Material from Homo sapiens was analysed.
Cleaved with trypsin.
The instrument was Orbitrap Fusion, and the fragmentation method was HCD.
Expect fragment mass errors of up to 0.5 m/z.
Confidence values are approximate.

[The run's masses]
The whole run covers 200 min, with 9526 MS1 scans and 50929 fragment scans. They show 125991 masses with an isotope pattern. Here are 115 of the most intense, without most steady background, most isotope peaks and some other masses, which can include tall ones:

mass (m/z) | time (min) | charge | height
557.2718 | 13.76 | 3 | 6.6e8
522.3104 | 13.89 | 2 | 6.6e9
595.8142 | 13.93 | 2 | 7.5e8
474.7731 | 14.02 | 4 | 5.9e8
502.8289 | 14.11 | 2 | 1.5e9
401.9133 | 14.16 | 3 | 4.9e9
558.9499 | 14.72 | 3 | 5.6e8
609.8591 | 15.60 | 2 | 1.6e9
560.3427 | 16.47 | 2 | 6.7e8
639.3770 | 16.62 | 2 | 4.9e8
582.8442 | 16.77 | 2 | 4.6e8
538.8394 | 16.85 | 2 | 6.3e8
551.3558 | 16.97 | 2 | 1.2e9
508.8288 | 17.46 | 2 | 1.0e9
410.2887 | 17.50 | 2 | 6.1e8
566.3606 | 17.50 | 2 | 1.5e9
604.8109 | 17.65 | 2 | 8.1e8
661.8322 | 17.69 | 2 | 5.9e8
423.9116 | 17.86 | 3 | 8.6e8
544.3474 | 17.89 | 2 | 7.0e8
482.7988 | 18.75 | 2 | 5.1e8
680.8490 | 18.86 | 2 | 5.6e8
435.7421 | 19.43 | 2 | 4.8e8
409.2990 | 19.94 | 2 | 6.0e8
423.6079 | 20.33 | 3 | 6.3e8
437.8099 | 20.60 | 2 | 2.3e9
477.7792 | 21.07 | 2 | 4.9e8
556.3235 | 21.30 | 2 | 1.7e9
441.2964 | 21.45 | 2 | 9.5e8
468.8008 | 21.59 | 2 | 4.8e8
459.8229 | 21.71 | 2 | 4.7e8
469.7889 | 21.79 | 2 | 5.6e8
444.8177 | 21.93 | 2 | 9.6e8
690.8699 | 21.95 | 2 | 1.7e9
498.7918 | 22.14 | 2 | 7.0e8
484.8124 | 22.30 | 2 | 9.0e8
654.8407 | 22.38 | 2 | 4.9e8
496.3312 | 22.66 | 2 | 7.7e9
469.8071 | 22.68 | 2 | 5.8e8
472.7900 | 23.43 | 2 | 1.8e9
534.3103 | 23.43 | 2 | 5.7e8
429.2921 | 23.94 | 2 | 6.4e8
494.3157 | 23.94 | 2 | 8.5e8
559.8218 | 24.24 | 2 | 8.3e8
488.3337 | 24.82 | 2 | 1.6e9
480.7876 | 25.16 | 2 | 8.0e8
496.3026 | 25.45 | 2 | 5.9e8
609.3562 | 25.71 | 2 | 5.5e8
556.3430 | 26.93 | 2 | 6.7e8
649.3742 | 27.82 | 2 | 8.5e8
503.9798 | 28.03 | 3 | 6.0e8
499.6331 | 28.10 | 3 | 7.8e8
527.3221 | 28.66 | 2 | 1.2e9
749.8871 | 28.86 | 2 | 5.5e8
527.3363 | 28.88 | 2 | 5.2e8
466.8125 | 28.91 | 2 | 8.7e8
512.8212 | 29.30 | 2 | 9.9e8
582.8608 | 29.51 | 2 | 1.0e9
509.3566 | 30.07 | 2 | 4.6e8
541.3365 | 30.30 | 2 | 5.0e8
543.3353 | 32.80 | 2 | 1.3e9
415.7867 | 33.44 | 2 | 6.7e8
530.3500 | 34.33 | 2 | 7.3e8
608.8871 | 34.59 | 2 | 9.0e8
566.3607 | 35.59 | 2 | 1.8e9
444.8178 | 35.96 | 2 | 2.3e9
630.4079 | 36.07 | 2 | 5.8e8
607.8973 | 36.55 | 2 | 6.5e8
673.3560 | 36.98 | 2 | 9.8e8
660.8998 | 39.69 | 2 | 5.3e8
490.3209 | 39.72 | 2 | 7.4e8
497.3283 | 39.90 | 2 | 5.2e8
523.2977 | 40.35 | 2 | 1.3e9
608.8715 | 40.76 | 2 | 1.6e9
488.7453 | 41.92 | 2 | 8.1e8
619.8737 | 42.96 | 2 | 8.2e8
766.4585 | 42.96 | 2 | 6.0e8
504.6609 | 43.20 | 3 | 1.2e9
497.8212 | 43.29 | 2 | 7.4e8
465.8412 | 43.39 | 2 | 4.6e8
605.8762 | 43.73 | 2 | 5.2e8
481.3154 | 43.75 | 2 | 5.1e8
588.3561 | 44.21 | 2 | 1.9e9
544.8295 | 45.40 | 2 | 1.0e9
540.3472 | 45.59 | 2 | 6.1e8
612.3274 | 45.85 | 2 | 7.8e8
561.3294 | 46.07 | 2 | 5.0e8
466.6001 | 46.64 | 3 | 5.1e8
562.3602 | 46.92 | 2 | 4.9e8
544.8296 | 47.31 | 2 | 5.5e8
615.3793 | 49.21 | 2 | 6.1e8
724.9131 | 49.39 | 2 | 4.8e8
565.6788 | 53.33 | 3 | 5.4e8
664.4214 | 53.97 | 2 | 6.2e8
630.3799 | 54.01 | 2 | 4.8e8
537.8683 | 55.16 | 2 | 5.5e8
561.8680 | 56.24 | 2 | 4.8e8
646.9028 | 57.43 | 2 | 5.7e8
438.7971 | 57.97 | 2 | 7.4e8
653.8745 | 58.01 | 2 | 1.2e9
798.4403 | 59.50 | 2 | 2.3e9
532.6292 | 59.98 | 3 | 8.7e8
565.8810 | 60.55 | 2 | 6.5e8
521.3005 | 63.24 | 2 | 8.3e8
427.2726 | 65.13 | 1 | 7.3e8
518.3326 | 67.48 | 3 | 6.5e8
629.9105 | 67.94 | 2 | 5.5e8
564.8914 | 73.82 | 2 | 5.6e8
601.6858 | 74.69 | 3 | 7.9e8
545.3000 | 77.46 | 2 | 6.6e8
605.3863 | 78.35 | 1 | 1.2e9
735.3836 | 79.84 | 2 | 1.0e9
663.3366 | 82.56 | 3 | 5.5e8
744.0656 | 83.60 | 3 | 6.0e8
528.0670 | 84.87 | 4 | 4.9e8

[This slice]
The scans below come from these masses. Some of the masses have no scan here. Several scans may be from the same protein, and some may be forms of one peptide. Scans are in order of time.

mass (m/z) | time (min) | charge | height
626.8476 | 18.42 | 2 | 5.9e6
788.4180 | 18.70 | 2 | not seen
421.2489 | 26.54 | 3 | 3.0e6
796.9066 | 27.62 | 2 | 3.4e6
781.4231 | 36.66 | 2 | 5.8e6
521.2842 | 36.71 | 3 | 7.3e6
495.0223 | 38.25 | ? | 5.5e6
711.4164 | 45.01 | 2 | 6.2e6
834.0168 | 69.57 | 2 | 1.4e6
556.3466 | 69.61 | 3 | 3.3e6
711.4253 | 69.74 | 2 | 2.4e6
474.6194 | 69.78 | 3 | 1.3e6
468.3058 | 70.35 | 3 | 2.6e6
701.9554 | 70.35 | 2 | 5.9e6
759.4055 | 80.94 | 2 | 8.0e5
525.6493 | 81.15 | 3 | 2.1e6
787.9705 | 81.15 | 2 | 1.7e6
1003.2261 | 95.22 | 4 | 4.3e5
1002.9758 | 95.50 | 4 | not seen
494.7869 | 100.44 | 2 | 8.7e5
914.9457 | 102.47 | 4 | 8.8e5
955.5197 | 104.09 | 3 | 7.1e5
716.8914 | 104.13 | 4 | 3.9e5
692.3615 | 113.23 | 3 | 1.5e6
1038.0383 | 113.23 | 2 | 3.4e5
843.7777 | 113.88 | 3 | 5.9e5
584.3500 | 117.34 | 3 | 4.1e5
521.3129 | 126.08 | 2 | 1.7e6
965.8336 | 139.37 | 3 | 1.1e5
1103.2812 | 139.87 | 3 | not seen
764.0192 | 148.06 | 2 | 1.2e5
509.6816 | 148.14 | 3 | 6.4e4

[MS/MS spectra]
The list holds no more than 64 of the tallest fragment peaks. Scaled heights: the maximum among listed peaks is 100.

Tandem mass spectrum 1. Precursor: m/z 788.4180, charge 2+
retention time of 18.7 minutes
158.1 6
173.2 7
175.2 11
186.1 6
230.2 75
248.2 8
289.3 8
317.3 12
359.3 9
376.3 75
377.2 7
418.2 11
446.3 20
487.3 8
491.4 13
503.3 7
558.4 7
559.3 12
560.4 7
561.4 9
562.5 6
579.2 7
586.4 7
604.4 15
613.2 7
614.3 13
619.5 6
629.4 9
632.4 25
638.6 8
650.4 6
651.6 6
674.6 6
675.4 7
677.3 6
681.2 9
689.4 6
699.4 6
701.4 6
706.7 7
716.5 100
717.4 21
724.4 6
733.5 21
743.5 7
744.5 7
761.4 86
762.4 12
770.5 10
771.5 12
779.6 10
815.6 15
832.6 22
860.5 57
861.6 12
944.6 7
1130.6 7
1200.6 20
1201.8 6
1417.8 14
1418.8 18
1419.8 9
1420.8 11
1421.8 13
Peak labels: a1 at 289.3, b1 at 317.3, y1-NH3 at 359.3, y1 at 376.3, y1 iso1 at 377.2, a2 at 418.2, b2 at 446.3, y2 at 491.4, b3 at 503.3, a4 at 604.4, b4-H2O at 614.3, y3 at 619.5, b4 at 632.4, y4-NH3 at 699.4, y4 at 716.5, y4 iso1 at 717.4, b5-H2O at 743.5, b5 at 761.4, b5 iso1 at 762.4, precursor-H2O++ at 779.6, y5 at 815.6, b6 at 860.5, b6 iso1 at 861.6, y6 at 944.6, y8 at 1130.6, b9 at 1200.6, b9 iso1 at 1201.8
Leading candidate: [TMT6plex]-SEGEEVPQDK[TMT6plex] (99%)
From: Apoptosis-inducing factor 1, mitochondrial (AIFM1, O95831)

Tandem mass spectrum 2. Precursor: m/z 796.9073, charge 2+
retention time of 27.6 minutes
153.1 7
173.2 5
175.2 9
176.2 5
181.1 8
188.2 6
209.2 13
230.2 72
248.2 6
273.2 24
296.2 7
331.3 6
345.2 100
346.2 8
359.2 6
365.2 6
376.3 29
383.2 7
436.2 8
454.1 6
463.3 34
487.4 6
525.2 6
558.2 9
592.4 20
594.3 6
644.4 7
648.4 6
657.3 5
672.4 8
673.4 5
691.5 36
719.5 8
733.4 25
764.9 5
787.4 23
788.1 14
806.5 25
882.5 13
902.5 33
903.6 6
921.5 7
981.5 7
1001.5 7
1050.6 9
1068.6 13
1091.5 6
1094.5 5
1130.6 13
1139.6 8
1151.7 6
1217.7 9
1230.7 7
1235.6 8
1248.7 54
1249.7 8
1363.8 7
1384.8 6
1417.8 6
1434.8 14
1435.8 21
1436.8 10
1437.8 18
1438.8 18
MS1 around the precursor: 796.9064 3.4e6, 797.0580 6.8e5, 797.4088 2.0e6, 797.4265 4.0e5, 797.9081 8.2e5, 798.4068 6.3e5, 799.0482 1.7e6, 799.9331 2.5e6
Peak labels: b1 at 345.2, y1-NH3 at 359.2, y1 at 376.3, y2 at 463.3, b3-H2O at 525.2, y3 at 592.4, a4 at 644.4, b4 at 672.4, y4 at 691.5, b5 at 787.4, precursor-H2O++ at 788.1, y5 at 806.5, b6 at 902.5, y6 at 921.5, b7 at 1001.5, y7 at 1050.6, b8 at 1130.6, y8 at 1151.7, b9 at 1217.7, y9-H2O at 1230.7, y9 at 1248.7, y9 iso1 at 1249.7
Leading candidate: [TMT6plex]-DPTEDDVESK[TMT6plex] (99%)
From: Transcriptional repressor p66-alpha (GATAD2A, Q86YP4)

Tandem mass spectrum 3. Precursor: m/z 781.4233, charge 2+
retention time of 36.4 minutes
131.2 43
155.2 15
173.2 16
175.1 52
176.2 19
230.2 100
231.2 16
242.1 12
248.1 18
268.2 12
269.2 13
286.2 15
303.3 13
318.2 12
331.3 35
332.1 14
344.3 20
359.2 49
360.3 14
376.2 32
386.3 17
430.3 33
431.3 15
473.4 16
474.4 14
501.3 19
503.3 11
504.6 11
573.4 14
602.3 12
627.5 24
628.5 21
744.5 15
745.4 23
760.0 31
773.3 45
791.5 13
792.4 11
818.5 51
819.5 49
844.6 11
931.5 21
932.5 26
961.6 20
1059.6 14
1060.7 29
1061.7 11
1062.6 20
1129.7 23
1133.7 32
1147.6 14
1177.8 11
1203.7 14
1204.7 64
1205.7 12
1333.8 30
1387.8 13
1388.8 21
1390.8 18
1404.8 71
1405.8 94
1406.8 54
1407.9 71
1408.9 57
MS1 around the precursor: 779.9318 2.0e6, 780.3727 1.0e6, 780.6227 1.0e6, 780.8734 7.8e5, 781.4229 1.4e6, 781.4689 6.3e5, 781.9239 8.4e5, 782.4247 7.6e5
Peak labels: y1 at 175.1, y2-NH3 at 286.2, y2 at 303.3, a1 at 331.3, b1 at 359.2, b1 iso1 at 360.3, b2 at 430.3, a3 at 473.4, b3 at 501.3, y4 at 503.3, b4 at 602.3, y6 at 744.5, precursor-NH3++ at 773.3, b6 at 818.5, b7 at 931.5, b8 at 1059.6, b9-NH3 at 1129.7, y11 at 1203.7, b11 at 1387.8
Leading candidate: [TMT6plex]-EAATSELQSIQR (99%)
From: T-box transcription factor TBX3 (TBX3, O15119)

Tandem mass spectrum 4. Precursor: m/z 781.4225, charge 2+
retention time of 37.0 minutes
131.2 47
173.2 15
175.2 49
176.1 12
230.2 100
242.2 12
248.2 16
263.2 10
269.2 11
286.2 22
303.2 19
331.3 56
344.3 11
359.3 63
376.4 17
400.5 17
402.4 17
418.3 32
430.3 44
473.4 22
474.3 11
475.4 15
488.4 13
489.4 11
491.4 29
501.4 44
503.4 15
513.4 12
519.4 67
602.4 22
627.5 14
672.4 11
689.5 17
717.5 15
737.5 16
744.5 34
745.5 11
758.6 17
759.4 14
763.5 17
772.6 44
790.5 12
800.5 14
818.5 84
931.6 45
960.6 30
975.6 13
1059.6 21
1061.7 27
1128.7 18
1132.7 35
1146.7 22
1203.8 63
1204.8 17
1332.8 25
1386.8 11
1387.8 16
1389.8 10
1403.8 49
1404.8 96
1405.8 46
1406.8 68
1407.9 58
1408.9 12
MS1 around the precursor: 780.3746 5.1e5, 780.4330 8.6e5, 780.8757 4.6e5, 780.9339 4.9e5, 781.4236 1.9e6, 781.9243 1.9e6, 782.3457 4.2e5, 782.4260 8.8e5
The same precursor as scan 3. Recurring here: scan 3's b7, b8, b11, y1, y2, y4, y6 and y11.
Peak labels: y1 at 175.2, y2-NH3 at 286.2, y2 at 303.2, a1 at 331.3, b1 at 359.3, a2 at 402.4, b2 at 430.3, a3 at 473.4, b3 at 501.4, y4 at 503.4, b4 at 602.4, b5-NH3 at 672.4, b5 at 689.5, y6 at 744.5, y6 iso1 at 745.5, precursor-H2O++ at 772.6, b6-H2O at 800.5, b6 at 818.5, b7 at 931.6, y8 at 960.6, b8 at 1059.6, y9 at 1061.7, b9-H2O at 1128.7, y10 at 1132.7, b9 at 1146.7, y11 at 1203.8, y11 iso1 at 1204.8, b11 at 1387.8
Leading candidate: [TMT6plex]-EAATSELQSIQR (99%)
From: T-box transcription factor TBX3 (TBX3, O15119)

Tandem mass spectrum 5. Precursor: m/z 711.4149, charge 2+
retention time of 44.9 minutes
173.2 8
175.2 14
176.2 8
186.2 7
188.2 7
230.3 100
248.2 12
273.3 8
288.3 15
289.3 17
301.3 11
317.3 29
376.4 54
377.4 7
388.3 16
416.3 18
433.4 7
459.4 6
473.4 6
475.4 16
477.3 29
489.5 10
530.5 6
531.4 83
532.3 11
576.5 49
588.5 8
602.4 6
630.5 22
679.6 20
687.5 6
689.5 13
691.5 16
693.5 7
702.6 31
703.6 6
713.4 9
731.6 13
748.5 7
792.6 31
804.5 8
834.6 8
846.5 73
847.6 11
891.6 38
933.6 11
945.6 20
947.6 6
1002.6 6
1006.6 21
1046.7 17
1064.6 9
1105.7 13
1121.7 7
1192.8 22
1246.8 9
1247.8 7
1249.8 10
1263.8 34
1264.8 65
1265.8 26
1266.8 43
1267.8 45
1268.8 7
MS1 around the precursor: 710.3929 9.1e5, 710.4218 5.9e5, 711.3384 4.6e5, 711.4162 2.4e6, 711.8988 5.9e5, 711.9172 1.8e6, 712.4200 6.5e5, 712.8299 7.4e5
Peak labels: a1 at 289.3, b1 at 317.3, y1 at 376.4, y1 iso1 at 377.4, a2 at 388.3, b2 at 416.3, y2-H2O at 459.4, y2 at 477.3, b3 at 531.4, b3 iso1 at 532.3, y3 at 576.5, a4 at 602.4, b4 at 630.5, y4 at 691.5, precursor-H2O++ at 702.6, b5-H2O at 713.4, b5 at 731.6, y5 at 792.6, b6 at 846.5, b6 iso1 at 847.6, y6 at 891.6, b7 at 945.6, y7 at 1006.6, b8 at 1046.7, y8 at 1105.7
Leading candidate: [TMT6plex]-SVDVTDVTK[TMT6plex] (99%)
From: Lysine-specific demethylase PHF2 (PHF2, O75151)

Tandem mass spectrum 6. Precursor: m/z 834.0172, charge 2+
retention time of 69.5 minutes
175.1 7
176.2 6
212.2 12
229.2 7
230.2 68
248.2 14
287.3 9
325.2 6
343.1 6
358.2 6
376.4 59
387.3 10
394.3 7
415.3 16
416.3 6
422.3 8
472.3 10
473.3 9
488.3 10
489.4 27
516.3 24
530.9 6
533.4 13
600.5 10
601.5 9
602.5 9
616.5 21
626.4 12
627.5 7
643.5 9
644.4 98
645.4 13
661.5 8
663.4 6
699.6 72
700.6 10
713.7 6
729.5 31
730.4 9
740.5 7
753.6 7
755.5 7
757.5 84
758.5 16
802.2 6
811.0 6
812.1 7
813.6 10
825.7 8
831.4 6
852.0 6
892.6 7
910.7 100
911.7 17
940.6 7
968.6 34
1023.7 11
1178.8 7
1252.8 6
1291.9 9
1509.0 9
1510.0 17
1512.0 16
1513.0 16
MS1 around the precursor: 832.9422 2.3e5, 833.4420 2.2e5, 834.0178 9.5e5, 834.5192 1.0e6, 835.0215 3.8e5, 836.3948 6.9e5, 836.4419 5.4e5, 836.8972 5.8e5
Peak labels: b1 at 287.3, y1 at 376.4, a2 at 387.3, b2 at 415.3, b2 iso1 at 416.3, y2-NH3 at 472.3, a3 at 488.3, y2 at 489.4, b3 at 516.3, y3 at 602.5, a4 at 616.5, b4-H2O at 626.4, b4 at 644.4, b4 iso1 at 645.4, y4 at 699.6, y4 iso1 at 700.6, a5 at 729.5, b5-NH3 at 740.5, b5 at 757.5, b5 iso1 at 758.5, y5 at 813.6, y6-H2O at 892.6, y6 at 910.7, y6 iso1 at 911.7, a7 at 940.6, b7 at 968.6, y7 at 1023.7, b9 at 1178.8, y9 at 1252.8, b10 at 1291.9
Leading candidate: [TMT6plex]-GQTQIPNPLLK[TMT6plex] (99%)
From: Transcription termination factor 4, mitochondrial (MTERF4, Q7Z6M4)

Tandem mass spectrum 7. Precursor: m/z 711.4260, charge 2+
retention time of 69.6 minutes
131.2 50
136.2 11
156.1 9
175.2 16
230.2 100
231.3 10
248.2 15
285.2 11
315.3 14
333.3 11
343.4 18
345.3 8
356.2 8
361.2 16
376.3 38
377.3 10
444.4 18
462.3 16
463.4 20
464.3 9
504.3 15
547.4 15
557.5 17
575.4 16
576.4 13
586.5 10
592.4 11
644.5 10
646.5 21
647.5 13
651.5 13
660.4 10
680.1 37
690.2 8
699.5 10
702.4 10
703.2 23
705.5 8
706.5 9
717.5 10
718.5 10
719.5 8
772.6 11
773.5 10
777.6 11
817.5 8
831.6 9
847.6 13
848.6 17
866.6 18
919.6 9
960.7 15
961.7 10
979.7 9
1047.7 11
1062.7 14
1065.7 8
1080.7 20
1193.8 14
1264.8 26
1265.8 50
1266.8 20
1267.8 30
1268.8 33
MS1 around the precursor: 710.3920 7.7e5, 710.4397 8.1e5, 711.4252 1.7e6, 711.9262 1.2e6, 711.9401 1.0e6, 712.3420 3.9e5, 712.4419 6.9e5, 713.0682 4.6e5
Peak labels: a1 at 333.3, b1 at 361.2, y1 at 376.3, y1 iso1 at 377.3, b2-H2O at 444.4, b2 at 462.3, y2 at 463.4, y2 iso1 at 464.3, a3 at 547.4, b3-H2O at 557.5, b3 at 575.4, y3 at 592.4, b4 at 646.5, b5-H2O at 699.5, precursor-H2O++ at 702.4, y4 at 705.5, b5 at 717.5, y6 at 847.6, y7 at 960.7, y7 iso1 at 961.7
Leading candidate: [TMT6plex]-MTIAALESK[TMT6plex] (99%)
From: Myosin-14 (MYH14, Q7Z406)

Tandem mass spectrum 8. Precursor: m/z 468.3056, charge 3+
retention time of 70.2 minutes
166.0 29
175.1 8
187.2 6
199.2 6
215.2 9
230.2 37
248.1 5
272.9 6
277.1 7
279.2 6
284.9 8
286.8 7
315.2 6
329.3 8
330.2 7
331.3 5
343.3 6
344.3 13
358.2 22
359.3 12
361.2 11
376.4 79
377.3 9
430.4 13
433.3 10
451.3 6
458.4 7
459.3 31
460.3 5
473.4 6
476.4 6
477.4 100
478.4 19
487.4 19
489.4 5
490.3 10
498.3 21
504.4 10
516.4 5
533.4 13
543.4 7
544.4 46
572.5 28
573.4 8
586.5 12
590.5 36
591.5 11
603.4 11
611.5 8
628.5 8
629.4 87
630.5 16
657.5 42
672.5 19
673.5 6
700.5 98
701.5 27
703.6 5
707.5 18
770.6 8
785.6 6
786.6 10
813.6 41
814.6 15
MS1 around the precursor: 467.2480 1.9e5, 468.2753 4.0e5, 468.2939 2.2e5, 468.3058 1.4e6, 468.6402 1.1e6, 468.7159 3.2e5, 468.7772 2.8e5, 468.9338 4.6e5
Peak labels: b2++ at 230.2, b4++ at 315.2, b1 or y1-H2O at 358.2, y1 at 376.4, y1 iso1 at 377.3, b2 at 459.3, y2 at 477.4, y2 iso1 at 478.4, a3 at 544.4, b3 or y3-H2O at 572.5, y3 at 590.5, y3 iso1 at 591.5, b4-H2O at 611.5, b4 at 629.4, b4 iso1 at 630.5, b5 at 700.5, b5 iso1 at 701.5, y4 at 703.6, b6 at 813.6, b6 iso1 at 814.6
Leading candidate: [TMT6plex]-QTIGALLTK[TMT6plex] (99%)
From: Sister chromatid cohesion protein DCC1 (DSCC1, Q9BVC3)

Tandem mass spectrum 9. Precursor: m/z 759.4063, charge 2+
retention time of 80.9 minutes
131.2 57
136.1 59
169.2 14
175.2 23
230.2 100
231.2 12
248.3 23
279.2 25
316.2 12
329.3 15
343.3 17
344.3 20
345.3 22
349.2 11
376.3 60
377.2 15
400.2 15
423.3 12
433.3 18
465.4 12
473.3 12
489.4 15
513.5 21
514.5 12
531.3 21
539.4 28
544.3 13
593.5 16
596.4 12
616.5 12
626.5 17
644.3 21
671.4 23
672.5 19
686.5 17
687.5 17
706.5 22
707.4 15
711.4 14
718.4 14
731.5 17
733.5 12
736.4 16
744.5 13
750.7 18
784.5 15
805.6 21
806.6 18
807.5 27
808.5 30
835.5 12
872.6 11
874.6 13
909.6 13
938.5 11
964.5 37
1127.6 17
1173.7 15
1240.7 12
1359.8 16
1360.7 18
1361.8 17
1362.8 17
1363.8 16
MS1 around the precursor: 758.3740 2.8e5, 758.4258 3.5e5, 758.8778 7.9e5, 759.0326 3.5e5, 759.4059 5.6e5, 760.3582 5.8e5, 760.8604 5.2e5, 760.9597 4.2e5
Peak labels: immonium Y at 136.1, b1 at 345.3, y1 at 376.3, y1 iso1 at 377.2, y2 at 433.3, b3 at 531.3, b4 at 644.3, y4 at 711.4, precursor-H2O++ at 750.7, b5 at 807.5, y5 at 874.6, b6 at 938.5, y8 at 1173.7
Leading candidate: [TMT6plex]-DGELYMFGK[TMT6plex] (99%)
From: E3 ubiquitin-protein ligase MYCBP2 (MYCBP2, O75592)

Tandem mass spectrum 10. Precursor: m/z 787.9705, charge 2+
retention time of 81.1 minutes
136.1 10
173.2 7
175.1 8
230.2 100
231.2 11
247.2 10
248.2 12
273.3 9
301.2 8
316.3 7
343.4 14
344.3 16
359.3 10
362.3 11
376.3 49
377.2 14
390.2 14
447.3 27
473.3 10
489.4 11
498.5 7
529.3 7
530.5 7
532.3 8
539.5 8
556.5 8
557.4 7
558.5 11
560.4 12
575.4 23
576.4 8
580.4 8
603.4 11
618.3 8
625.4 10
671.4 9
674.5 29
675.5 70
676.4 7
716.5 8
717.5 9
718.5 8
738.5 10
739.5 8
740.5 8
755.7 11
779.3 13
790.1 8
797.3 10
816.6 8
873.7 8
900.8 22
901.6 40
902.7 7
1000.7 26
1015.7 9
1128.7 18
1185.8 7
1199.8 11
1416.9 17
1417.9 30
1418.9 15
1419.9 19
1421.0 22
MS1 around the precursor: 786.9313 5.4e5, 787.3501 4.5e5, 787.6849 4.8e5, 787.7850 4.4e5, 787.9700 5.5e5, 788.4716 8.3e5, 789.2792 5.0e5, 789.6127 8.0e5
Peak labels: y1-NH3 at 359.3, a1 at 362.3, y1 at 376.3, y1 iso1 at 377.2, b1 at 390.2, b2 or y2 at 447.3, a3 at 532.3, y3-NH3 at 558.5, b3 at 560.4, y3 at 575.4, y3 iso1 at 576.4, y4 at 674.5, b4 at 675.5, b4 iso1 at 676.4, precursor-H2O++ at 779.3, a6 at 873.7, y6 at 900.8, b6 at 901.6, b6 iso1 at 902.7, b7 at 1000.7, y7 at 1015.7, b8 or y8 at 1128.7, y9 at 1185.8, b9 at 1199.8
Leading candidate: [TMT6plex]-C[Carbamidomethyl]GLDLIVQAK[TMT6plex] (99%)
From: Probable ATP-dependent RNA helicase DDX20 (DDX20, Q9UHI6)

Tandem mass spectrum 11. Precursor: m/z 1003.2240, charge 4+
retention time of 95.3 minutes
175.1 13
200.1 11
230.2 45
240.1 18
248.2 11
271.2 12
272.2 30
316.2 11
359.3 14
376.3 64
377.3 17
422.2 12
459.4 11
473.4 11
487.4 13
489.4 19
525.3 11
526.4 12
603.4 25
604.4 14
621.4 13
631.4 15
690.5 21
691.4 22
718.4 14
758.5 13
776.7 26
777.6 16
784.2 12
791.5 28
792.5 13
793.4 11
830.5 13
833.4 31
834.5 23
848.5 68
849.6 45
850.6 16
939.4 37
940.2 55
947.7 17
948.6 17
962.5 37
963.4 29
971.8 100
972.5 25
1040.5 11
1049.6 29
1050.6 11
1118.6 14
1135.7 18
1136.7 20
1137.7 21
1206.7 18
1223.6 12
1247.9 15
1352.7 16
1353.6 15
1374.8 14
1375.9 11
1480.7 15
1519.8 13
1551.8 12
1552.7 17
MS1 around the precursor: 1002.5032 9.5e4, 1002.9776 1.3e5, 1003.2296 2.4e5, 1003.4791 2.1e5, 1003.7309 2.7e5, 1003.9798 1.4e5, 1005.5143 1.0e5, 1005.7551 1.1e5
Peak labels: b1 at 359.3, y1 at 376.3, y1 iso1 at 377.3, b2 at 473.4, y2 at 489.4, y3 at 603.4, b4 at 631.4, y4 at 690.5, b5 at 718.4, y5 at 791.5, y5 iso1 at 792.5, y6-H2O at 830.5, b6 at 833.4, y6 at 848.5, y6 iso1 at 849.6, y7 at 947.7, b7 at 962.5, b8 at 1049.6, b8 iso1 at 1050.6, b9-H2O or y9-NH3 at 1118.6, y9 at 1135.7, b9 at 1136.7, y10 at 1206.7, b10 at 1223.6, b11 at 1352.7, b11 iso1 at 1353.6, y12 at 1374.8, y12 iso1 at 1375.9, b12 or y27++ at 1480.7, b13 at 1551.8
Leading candidate: [TMT6plex]-ENGTSDESSSEQAAFNC[Carbamidomethyl]FAQASSPAASTVGTSNLK[TMT6plex] selected as M+1 (70%); alternatively [TMT6plex]-ENGTSDESSSEQAAFN[Deamidated]C[Carbamidomethyl]FAQASSPAASTVGTSNLK[TMT6plex] (10%)
From: T-box transcription factor TBX3 (TBX3, O15119), if the peptide is right

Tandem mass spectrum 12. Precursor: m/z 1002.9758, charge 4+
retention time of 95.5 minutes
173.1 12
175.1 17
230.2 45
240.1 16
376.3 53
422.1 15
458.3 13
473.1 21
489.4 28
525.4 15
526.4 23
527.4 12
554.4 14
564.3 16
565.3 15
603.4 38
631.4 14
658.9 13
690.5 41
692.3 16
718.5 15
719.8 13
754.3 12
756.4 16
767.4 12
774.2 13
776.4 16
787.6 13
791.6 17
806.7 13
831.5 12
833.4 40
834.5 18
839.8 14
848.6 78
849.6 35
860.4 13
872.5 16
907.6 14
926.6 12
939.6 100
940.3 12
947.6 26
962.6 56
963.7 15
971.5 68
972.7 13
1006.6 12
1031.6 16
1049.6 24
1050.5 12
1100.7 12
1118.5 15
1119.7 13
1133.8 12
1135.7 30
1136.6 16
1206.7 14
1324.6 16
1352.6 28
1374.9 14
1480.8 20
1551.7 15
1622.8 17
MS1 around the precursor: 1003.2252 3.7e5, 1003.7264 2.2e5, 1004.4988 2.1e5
Peak labels: y1 at 376.3, y2 at 489.4, y3 at 603.4, b4 at 631.4, y4 at 690.5, b5 at 718.5, y5 at 791.6, y6-NH3 at 831.5, b6 at 833.4, b6 iso1 at 834.5, y6 at 848.6, y6 iso1 at 849.6, y7 at 947.6, b7 at 962.6, b7 iso1 at 963.7, b8-H2O or y8-NH3 at 1031.6, b8 at 1049.6, b8 iso1 at 1050.5, b9-H2O at 1118.5, b9-H2O iso1 at 1119.7, y9 at 1135.7, y9 iso1 at 1136.6, y10 at 1206.7, a11 at 1324.6, b11 at 1352.6, y12 at 1374.9, y27++ or b12 at 1480.8, b13 at 1551.7, b14 at 1622.8
Leading candidate: [TMT6plex]-ENGTSDESSSEQAAFNC[Carbamidomethyl]FAQASSPAASTVGTSNLK[TMT6plex] (99%)
From: T-box transcription factor TBX3 (TBX3, O15119)

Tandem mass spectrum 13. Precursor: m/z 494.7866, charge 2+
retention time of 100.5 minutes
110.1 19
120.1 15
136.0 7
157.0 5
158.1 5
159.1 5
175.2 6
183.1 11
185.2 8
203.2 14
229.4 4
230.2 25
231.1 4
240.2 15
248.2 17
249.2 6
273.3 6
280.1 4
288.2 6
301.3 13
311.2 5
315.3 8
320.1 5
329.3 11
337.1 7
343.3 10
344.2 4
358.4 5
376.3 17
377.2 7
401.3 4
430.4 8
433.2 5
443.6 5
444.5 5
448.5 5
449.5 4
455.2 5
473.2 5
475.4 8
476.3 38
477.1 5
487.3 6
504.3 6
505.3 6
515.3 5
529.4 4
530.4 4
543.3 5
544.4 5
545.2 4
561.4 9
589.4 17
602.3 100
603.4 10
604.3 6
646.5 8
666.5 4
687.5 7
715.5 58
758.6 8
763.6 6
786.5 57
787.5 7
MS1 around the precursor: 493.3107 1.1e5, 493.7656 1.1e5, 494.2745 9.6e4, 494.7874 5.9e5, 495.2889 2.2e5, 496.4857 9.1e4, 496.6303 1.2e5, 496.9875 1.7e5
Peak labels: nothing assigned
Leading candidate: no peptide assigned

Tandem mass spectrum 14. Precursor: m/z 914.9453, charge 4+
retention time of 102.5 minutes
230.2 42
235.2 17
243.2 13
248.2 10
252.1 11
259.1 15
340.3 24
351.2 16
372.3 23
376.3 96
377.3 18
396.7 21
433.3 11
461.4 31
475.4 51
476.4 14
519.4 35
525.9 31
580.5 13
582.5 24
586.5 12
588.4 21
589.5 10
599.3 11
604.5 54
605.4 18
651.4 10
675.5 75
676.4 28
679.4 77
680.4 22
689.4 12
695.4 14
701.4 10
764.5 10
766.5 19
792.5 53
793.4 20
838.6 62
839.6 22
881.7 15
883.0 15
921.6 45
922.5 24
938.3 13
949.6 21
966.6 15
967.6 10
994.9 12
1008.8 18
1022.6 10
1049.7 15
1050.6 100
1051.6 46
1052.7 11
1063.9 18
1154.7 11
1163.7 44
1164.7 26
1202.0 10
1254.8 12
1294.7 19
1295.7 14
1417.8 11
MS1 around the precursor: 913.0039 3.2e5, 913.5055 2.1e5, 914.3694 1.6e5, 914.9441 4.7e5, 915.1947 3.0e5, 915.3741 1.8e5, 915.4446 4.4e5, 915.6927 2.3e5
Peak labels: b2 at 372.3, y1 at 376.3, y1 iso1 at 377.3, b6++ at 461.4, y2 at 475.4, y2 iso1 at 476.4, b3 at 519.4, b7++ at 525.9, b8++ at 582.5, y3-H2O at 586.5, y3 at 604.5, y3 iso1 at 605.4, a4 at 651.4, y4 at 675.5, y4 iso1 at 676.4, b4 at 679.4, b4 iso1 at 680.4, b5 at 792.5, b5 iso1 at 793.4, y5 at 838.6, y5 iso1 at 839.6, b6 at 921.6, b6 iso1 at 922.5, b14++ at 938.3, y6-NH3 at 949.6, y6 at 966.6, y6 iso1 at 967.6, b15++ or b22+++ at 994.9, y14++ at 1008.8, b7 at 1050.6, b7 iso1 at 1051.6, b16++ at 1063.9, b8 at 1163.7, b8 iso1 at 1164.7, b18++ at 1202.0, y8 at 1254.8, b9 at 1294.7, b9 iso1 at 1295.7, y9 at 1417.8
Leading candidate: [TMT6plex]-AAFC[Carbamidomethyl]LEELMMTNPHNHLYC[Carbamidomethyl]QQYAEVK[TMT6plex] selected as M+1 (85%)
From: ER membrane protein complex subunit 2 (EMC2, Q15006)

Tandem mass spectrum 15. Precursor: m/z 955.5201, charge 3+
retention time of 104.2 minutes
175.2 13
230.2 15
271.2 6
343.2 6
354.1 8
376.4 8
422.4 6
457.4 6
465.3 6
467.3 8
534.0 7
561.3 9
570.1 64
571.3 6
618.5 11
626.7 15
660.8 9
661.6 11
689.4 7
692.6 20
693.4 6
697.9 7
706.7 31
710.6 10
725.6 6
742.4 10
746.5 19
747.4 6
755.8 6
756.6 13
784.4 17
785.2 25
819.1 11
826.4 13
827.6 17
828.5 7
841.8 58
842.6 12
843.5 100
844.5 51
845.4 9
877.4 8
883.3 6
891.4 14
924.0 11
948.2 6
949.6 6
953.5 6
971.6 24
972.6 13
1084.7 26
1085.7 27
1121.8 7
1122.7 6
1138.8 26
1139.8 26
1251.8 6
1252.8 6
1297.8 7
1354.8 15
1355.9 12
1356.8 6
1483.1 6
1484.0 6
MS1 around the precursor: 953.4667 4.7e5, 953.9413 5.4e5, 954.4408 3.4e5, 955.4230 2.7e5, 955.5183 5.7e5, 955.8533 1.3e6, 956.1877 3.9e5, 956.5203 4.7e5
Peak labels: y1 at 175.2, b1 at 343.2, y9++ at 422.4, y5 at 561.3, b8++ at 570.1, y6 at 618.5, b9++ at 626.7, y7 at 689.4, b10++ at 706.7, b4 at 725.6, y8 at 746.5, y8 iso1 at 747.4, b12++ at 784.4, y9-NH3 at 826.4, b13++ or y24+++ at 841.8, y9 at 843.5, y9 iso1 at 844.5, b14++ at 891.4, y10-H2O at 953.5, y10 at 971.6, y10 iso1 at 972.6, y11 at 1084.7, b8-NH3 at 1121.8, b8-NH3 iso1 at 1122.7, b8 at 1138.8, b9 at 1251.8, y24-H2O++ at 1252.8, y13 at 1297.8, y14 at 1354.8, y14 iso1 at 1355.9
Leading candidate: [TMT6plex]-LRPEQLGDIC[Carbamidomethyl]VGNVLQPGAGAIMAR (99%)
From: 3-ketoacyl-CoA thiolase, peroxisomal (ACAA1, P09110)

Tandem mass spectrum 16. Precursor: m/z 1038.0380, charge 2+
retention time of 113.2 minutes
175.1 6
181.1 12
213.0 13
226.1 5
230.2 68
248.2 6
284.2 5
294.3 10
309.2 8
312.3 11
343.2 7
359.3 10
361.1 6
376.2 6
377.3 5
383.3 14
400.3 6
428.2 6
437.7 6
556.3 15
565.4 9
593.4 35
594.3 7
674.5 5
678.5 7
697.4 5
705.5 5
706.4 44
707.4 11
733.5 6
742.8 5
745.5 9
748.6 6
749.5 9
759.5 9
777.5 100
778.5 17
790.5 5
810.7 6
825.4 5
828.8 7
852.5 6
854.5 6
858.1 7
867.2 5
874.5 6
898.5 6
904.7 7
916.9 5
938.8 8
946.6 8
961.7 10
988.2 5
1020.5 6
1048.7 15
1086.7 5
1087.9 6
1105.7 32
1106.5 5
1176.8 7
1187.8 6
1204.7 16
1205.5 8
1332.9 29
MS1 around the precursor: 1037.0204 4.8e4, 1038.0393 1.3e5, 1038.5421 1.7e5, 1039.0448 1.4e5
Peak labels: y2 at 230.2, y3-H2O at 343.2, b1 at 359.3, y3 at 361.1, a3 at 565.4, b3 at 593.4, b3 iso1 at 594.3, a4 at 678.5, b4 at 706.4, b4 iso1 at 707.4, a5 at 749.5, b5-H2O at 759.5, b5 at 777.5, b5 iso1 at 778.5, y8-NH3 at 854.5, b6 at 874.5, b7 at 961.7, b8 at 1048.7, b9 at 1105.7, b9 iso1 at 1106.5, a10 at 1176.8, b10 at 1204.7, b11 at 1332.9
Leading candidate: [TMT6plex]-ESFLAPSSGVQPTLAMPN (99%)
From: Desmoglein-2 (DSG2, Q14126)

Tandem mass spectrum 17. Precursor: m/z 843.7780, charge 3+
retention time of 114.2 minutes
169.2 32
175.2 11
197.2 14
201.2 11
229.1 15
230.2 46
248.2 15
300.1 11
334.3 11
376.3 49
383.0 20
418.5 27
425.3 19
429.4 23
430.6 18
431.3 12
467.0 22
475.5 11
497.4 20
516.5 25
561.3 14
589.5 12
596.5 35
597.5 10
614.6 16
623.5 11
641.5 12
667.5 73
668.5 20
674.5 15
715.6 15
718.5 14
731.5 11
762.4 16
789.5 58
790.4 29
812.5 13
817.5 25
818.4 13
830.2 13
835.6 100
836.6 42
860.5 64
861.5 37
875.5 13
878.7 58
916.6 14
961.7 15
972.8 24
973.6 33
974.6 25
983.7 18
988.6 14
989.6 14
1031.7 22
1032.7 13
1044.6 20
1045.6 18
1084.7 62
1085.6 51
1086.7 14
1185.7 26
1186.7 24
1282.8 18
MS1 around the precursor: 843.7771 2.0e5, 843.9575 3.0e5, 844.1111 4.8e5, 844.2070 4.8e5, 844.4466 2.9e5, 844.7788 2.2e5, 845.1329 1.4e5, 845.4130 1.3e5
Peak labels: y1 at 175.2, b3 at 561.3, b4 at 674.5, b5 at 789.5, b5 iso1 at 790.4, y7 at 817.5, y7 iso1 at 818.4, y16++ at 835.6, b6 at 860.5, b6 iso1 at 861.5, y8 at 916.6, b7 at 973.6, b7 iso1 at 974.6, b8 at 1044.6, y10 at 1084.7, y10 iso1 at 1085.6, y11 at 1185.7, y11 iso1 at 1186.7
Leading candidate: [TMT6plex]-AEMIDALANSVTPAVSVNNEVR (99%)
From: Transcription initiation factor TFIID subunit 2 (TAF2, Q6P1X5)

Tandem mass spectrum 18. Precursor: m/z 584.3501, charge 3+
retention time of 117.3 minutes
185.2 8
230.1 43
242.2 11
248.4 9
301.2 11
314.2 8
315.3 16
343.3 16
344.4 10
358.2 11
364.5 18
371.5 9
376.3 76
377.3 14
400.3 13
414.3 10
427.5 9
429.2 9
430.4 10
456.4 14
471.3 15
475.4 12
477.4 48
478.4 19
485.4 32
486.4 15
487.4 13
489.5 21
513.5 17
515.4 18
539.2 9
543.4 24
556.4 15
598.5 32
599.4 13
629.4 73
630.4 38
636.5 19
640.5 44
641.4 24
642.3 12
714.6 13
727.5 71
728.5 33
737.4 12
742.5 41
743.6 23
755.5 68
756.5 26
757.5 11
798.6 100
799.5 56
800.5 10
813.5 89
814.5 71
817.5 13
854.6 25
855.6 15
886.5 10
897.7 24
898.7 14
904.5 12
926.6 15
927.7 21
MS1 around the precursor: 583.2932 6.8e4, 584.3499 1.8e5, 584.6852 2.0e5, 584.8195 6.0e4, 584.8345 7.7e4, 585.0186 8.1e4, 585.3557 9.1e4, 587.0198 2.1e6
Peak labels: a1 at 315.3, b1 at 343.3, y1 at 376.3, y1 iso1 at 377.3, b2 at 414.3, y2 at 477.4, y2 iso1 at 478.4, b3 at 485.4, b9++ at 556.4, b4 at 598.5, b4 iso1 at 599.4, y3 at 640.5, y3 iso1 at 641.4, b5 at 727.5, b5 iso1 at 728.5, y4 at 755.5, y4 iso1 at 756.5, b6 at 798.6, b6 iso1 at 799.5, y5 at 854.6, y5 iso1 at 855.6, b7 at 897.7, b7 iso1 at 898.7
Leading candidate: [TMT6plex]-IAALEAVVDYTK[TMT6plex] (99%)
From: Transcription initiation factor TFIID subunit 2 (TAF2, Q6P1X5)

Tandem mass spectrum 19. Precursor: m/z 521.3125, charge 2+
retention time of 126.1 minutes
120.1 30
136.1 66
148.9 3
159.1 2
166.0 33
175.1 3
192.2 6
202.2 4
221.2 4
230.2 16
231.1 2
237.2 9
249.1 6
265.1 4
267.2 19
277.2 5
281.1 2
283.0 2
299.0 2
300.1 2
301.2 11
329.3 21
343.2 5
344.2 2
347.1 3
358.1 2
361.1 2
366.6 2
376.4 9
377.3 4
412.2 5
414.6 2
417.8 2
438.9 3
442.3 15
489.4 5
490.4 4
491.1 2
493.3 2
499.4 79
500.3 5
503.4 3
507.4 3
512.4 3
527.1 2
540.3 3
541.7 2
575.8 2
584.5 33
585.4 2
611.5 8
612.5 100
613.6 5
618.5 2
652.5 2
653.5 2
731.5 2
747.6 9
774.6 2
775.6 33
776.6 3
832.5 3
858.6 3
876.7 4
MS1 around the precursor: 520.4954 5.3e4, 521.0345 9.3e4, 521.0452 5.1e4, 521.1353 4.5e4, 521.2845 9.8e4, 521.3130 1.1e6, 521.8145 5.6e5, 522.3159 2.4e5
Peak labels: immonium F at 120.1, immonium Y at 136.1, y1 at 166.0, y2-H2O at 249.1, y2 at 267.2, a1 at 301.2, b1 at 329.3, y3-H2O at 412.2, b2 at 442.3, b3 at 499.4, b3 iso1 at 500.3, precursor-H2O++ at 512.4, a4 at 584.5, b4 at 612.5, b4 iso1 at 613.6, a5 at 747.6, b5 at 775.6, b5 iso1 at 776.6, b6-H2O at 858.6
Leading candidate: [TMT6plex]-VLGIYTF (99%)
From: E3 ubiquitin-protein ligase UBR4 (UBR4, Q5T4S7)

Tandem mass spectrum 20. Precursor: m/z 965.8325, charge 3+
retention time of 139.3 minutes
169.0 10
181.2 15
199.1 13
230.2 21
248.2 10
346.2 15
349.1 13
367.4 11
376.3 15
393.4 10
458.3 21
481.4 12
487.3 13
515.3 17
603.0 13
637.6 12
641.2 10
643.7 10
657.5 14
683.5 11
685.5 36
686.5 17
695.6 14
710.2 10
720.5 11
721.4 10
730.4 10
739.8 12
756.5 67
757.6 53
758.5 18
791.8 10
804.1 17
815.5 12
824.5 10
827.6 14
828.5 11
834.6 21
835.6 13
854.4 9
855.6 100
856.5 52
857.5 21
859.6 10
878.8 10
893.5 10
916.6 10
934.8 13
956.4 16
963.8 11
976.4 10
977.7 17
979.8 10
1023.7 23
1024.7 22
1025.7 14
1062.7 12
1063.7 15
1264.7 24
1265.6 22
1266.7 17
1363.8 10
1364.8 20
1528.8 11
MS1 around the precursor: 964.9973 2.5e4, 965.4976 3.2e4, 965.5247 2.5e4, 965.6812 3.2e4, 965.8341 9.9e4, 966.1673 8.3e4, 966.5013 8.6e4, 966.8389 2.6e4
Peak labels: y4 at 458.3, a3 at 487.3, b3 at 515.3, a5 at 657.5, b5 at 685.5, b5 iso1 at 686.5, y6 at 720.5, b6 at 756.5, a7 at 827.6, y7 at 834.6, y7 iso1 at 835.6, b7 at 855.6, b7 iso1 at 856.5, b15++ at 859.6, b9 at 1023.7, y9 at 1062.7, y11 at 1264.7, y11 iso1 at 1265.6, y12 at 1363.8
Leading candidate: [TMT6plex]-DGLGLAVPAPTFYVSDVENYVGPER selected as M+1 (99%)
From: Lysine-specific demethylase PHF2 (PHF2, O75151)

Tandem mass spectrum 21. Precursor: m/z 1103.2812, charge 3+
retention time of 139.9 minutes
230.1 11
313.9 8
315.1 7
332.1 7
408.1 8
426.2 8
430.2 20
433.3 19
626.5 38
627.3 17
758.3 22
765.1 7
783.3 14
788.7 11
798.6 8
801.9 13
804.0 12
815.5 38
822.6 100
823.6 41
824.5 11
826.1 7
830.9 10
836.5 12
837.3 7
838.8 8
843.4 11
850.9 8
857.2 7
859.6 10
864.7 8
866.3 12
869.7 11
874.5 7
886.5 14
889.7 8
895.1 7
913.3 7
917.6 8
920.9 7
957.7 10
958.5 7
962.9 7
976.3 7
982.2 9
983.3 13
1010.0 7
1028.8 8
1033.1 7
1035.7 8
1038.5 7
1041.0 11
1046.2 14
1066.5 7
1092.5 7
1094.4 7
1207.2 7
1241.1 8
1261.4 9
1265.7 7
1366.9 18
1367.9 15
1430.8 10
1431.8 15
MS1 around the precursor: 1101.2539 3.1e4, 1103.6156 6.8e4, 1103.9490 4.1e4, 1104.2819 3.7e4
Peak labels: b2 at 430.2, y2 at 433.3, b4 at 626.5, b4 iso1 at 627.3, y5 at 758.3, y6-NH3 at 798.6, y6 at 815.5, b6 at 822.6, b6 iso1 at 823.6, b15-H2O++ at 838.8, y7 at 886.5, y8 at 957.7, y8 iso1 at 958.5, y9 at 1028.8, b11 at 1265.7, y13 at 1430.8
Leading candidate: [TMT6plex]-SIPVPVPDGSSLLTTALPSM[Oxidation]AAAAGPLDGK[TMT6plex] (90%)
From: T-box transcription factor TBX3 (TBX3, O15119)

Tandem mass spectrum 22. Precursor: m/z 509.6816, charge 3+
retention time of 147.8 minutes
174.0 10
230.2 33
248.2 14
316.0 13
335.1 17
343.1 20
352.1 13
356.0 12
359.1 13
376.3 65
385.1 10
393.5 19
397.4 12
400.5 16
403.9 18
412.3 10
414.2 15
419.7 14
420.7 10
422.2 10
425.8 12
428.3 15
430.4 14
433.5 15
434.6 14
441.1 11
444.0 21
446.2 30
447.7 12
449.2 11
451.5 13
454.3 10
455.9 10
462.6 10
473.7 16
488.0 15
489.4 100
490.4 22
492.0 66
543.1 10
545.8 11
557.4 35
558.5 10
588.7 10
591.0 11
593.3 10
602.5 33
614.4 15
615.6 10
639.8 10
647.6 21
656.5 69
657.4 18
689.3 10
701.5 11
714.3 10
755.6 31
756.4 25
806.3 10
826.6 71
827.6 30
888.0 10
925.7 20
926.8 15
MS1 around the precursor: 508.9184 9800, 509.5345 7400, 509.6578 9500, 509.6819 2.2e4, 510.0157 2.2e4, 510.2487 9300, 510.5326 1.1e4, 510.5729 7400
Peak labels: y1 at 376.3, y2 at 489.4, y2 iso1 at 490.4, b3 at 557.4, b3 iso1 at 558.5, y9++ at 593.3, y3 at 602.5, b4 at 656.5, b4 iso1 at 657.4, y4 at 701.5, b5 at 755.6, b6 at 826.6, b6 iso1 at 827.6, b7 at 925.7, b7 iso1 at 926.8
Leading candidate: [TMT6plex]-LVDVVAVILK[TMT6plex] (99%)
From: Tubulin-specific chaperone D (TBCD, Q9BTW9)

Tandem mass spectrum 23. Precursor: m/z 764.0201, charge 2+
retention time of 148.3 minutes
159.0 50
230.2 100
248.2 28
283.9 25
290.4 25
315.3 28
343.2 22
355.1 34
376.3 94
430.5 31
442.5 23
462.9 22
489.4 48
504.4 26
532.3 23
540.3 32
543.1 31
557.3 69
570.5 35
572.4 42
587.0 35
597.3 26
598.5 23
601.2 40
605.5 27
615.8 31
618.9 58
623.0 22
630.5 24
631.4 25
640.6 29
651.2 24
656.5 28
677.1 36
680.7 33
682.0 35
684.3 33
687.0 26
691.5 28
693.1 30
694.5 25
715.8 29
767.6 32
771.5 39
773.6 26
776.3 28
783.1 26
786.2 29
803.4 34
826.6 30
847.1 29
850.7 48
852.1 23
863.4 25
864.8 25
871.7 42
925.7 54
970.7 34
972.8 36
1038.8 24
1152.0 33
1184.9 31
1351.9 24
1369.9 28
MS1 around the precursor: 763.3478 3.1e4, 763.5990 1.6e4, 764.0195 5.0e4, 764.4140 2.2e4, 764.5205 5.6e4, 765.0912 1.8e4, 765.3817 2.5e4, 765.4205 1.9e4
The same neutral mass as scan 22, at another charge. Recurring here: that scan's b3, b4, b6, b7, y1 and y2.
Peak labels: a1 at 315.3, b1 at 343.2, y1 at 376.3, b2 at 442.5, y2 at 489.4, b3 at 557.3, b4 at 656.5, b6 at 826.6, y6 at 871.7, b7 at 925.7, y7 at 970.7, b8 at 1038.8, y9 at 1184.9
Leading candidate: [TMT6plex]-LVDVVAVILK[TMT6plex] (99%)
From: Tubulin-specific chaperone D (TBCD, Q9BTW9)

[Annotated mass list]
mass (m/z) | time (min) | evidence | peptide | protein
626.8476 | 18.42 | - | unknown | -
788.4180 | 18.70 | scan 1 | [TMT6plex]-SEGEEVPQDK[TMT6plex] | AIFM1
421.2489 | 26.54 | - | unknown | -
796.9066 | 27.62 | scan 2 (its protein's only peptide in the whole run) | [TMT6plex]-DPTEDDVESK[TMT6plex] | GATAD2A (rests on one peptide)
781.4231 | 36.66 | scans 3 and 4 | [TMT6plex]-EAATSELQSIQR | TBX3
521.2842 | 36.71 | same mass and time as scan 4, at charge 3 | [TMT6plex]-EAATSELQSIQR | TBX3
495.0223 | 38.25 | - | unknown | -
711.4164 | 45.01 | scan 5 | [TMT6plex]-SVDVTDVTK[TMT6plex] | PHF2
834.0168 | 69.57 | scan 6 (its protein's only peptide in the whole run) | [TMT6plex]-GQTQIPNPLLK[TMT6plex] | MTERF4 (rests on one peptide)
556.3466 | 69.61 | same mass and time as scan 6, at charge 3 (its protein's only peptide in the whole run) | [TMT6plex]-GQTQIPNPLLK[TMT6plex] | MTERF4 (rests on one peptide)
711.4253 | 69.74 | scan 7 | [TMT6plex]-MTIAALESK[TMT6plex] | MYH14
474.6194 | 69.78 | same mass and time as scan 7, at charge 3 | [TMT6plex]-MTIAALESK[TMT6plex] | MYH14
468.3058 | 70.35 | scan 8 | [TMT6plex]-QTIGALLTK[TMT6plex] | DSCC1
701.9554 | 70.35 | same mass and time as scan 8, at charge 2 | [TMT6plex]-QTIGALLTK[TMT6plex] | DSCC1
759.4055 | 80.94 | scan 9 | [TMT6plex]-DGELYMFGK[TMT6plex] | MYCBP2
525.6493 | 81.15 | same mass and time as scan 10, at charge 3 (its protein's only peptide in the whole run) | [TMT6plex]-C[Carbamidomethyl]GLDLIVQAK[TMT6plex] | DDX20 (rests on one peptide)
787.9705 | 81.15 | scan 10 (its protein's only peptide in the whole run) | [TMT6plex]-C[Carbamidomethyl]GLDLIVQAK[TMT6plex] | DDX20 (rests on one peptide)
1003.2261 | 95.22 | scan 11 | [TMT6plex]-ENGTSDESSSEQAAFNC[Carbamidomethyl]FAQASSPAASTVGTSNLK[TMT6plex] selected as M+1 (uncertain) | TBX3, if the peptide is right
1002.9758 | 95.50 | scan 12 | [TMT6plex]-ENGTSDESSSEQAAFNC[Carbamidomethyl]FAQASSPAASTVGTSNLK[TMT6plex] | TBX3
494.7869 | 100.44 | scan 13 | unknown | -
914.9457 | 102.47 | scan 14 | [TMT6plex]-AAFC[Carbamidomethyl]LEELMMTNPHNHLYC[Carbamidomethyl]QQYAEVK[TMT6plex] selected as M+1 | EMC2
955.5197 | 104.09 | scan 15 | [TMT6plex]-LRPEQLGDIC[Carbamidomethyl]VGNVLQPGAGAIMAR | ACAA1
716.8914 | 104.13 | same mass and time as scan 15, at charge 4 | [TMT6plex]-LRPEQLGDIC[Carbamidomethyl]VGNVLQPGAGAIMAR | ACAA1
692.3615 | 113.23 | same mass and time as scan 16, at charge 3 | [TMT6plex]-ESFLAPSSGVQPTLAMPN | DSG2
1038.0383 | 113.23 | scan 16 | [TMT6plex]-ESFLAPSSGVQPTLAMPN | DSG2
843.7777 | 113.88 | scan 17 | [TMT6plex]-AEMIDALANSVTPAVSVNNEVR | TAF2
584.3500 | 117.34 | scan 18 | [TMT6plex]-IAALEAVVDYTK[TMT6plex] | TAF2
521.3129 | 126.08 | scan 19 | [TMT6plex]-VLGIYTF | UBR4
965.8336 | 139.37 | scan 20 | [TMT6plex]-DGLGLAVPAPTFYVSDVENYVGPER selected as M+1 | PHF2
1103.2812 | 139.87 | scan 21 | [TMT6plex]-SIPVPVPDGSSLLTTALPSM[Oxidation]AAAAGPLDGK[TMT6plex] | TBX3
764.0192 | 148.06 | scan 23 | [TMT6plex]-LVDVVAVILK[TMT6plex] | TBCD
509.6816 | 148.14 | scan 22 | [TMT6plex]-LVDVVAVILK[TMT6plex] | TBCD

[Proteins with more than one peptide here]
- Scans 3, 4, 12 and 21: 3 peptides of T-box transcription factor TBX3 (TBX3, O15119). These scans cover residues 332-366, 644-673 and 715-726 of its 743 residues. Scan 11 may belong here too.
- Scans 5 and 20: 2 peptides of Lysine-specific demethylase PHF2 (PHF2, O75151). These scans cover residues 133-166 of its 1096 residues.
- Scans 17 and 18: 2 peptides of Transcription initiation factor TFIID subunit 2 (TAF2, Q6P1X5). These scans cover residues 796-817 and 888-899 of its 1199 residues.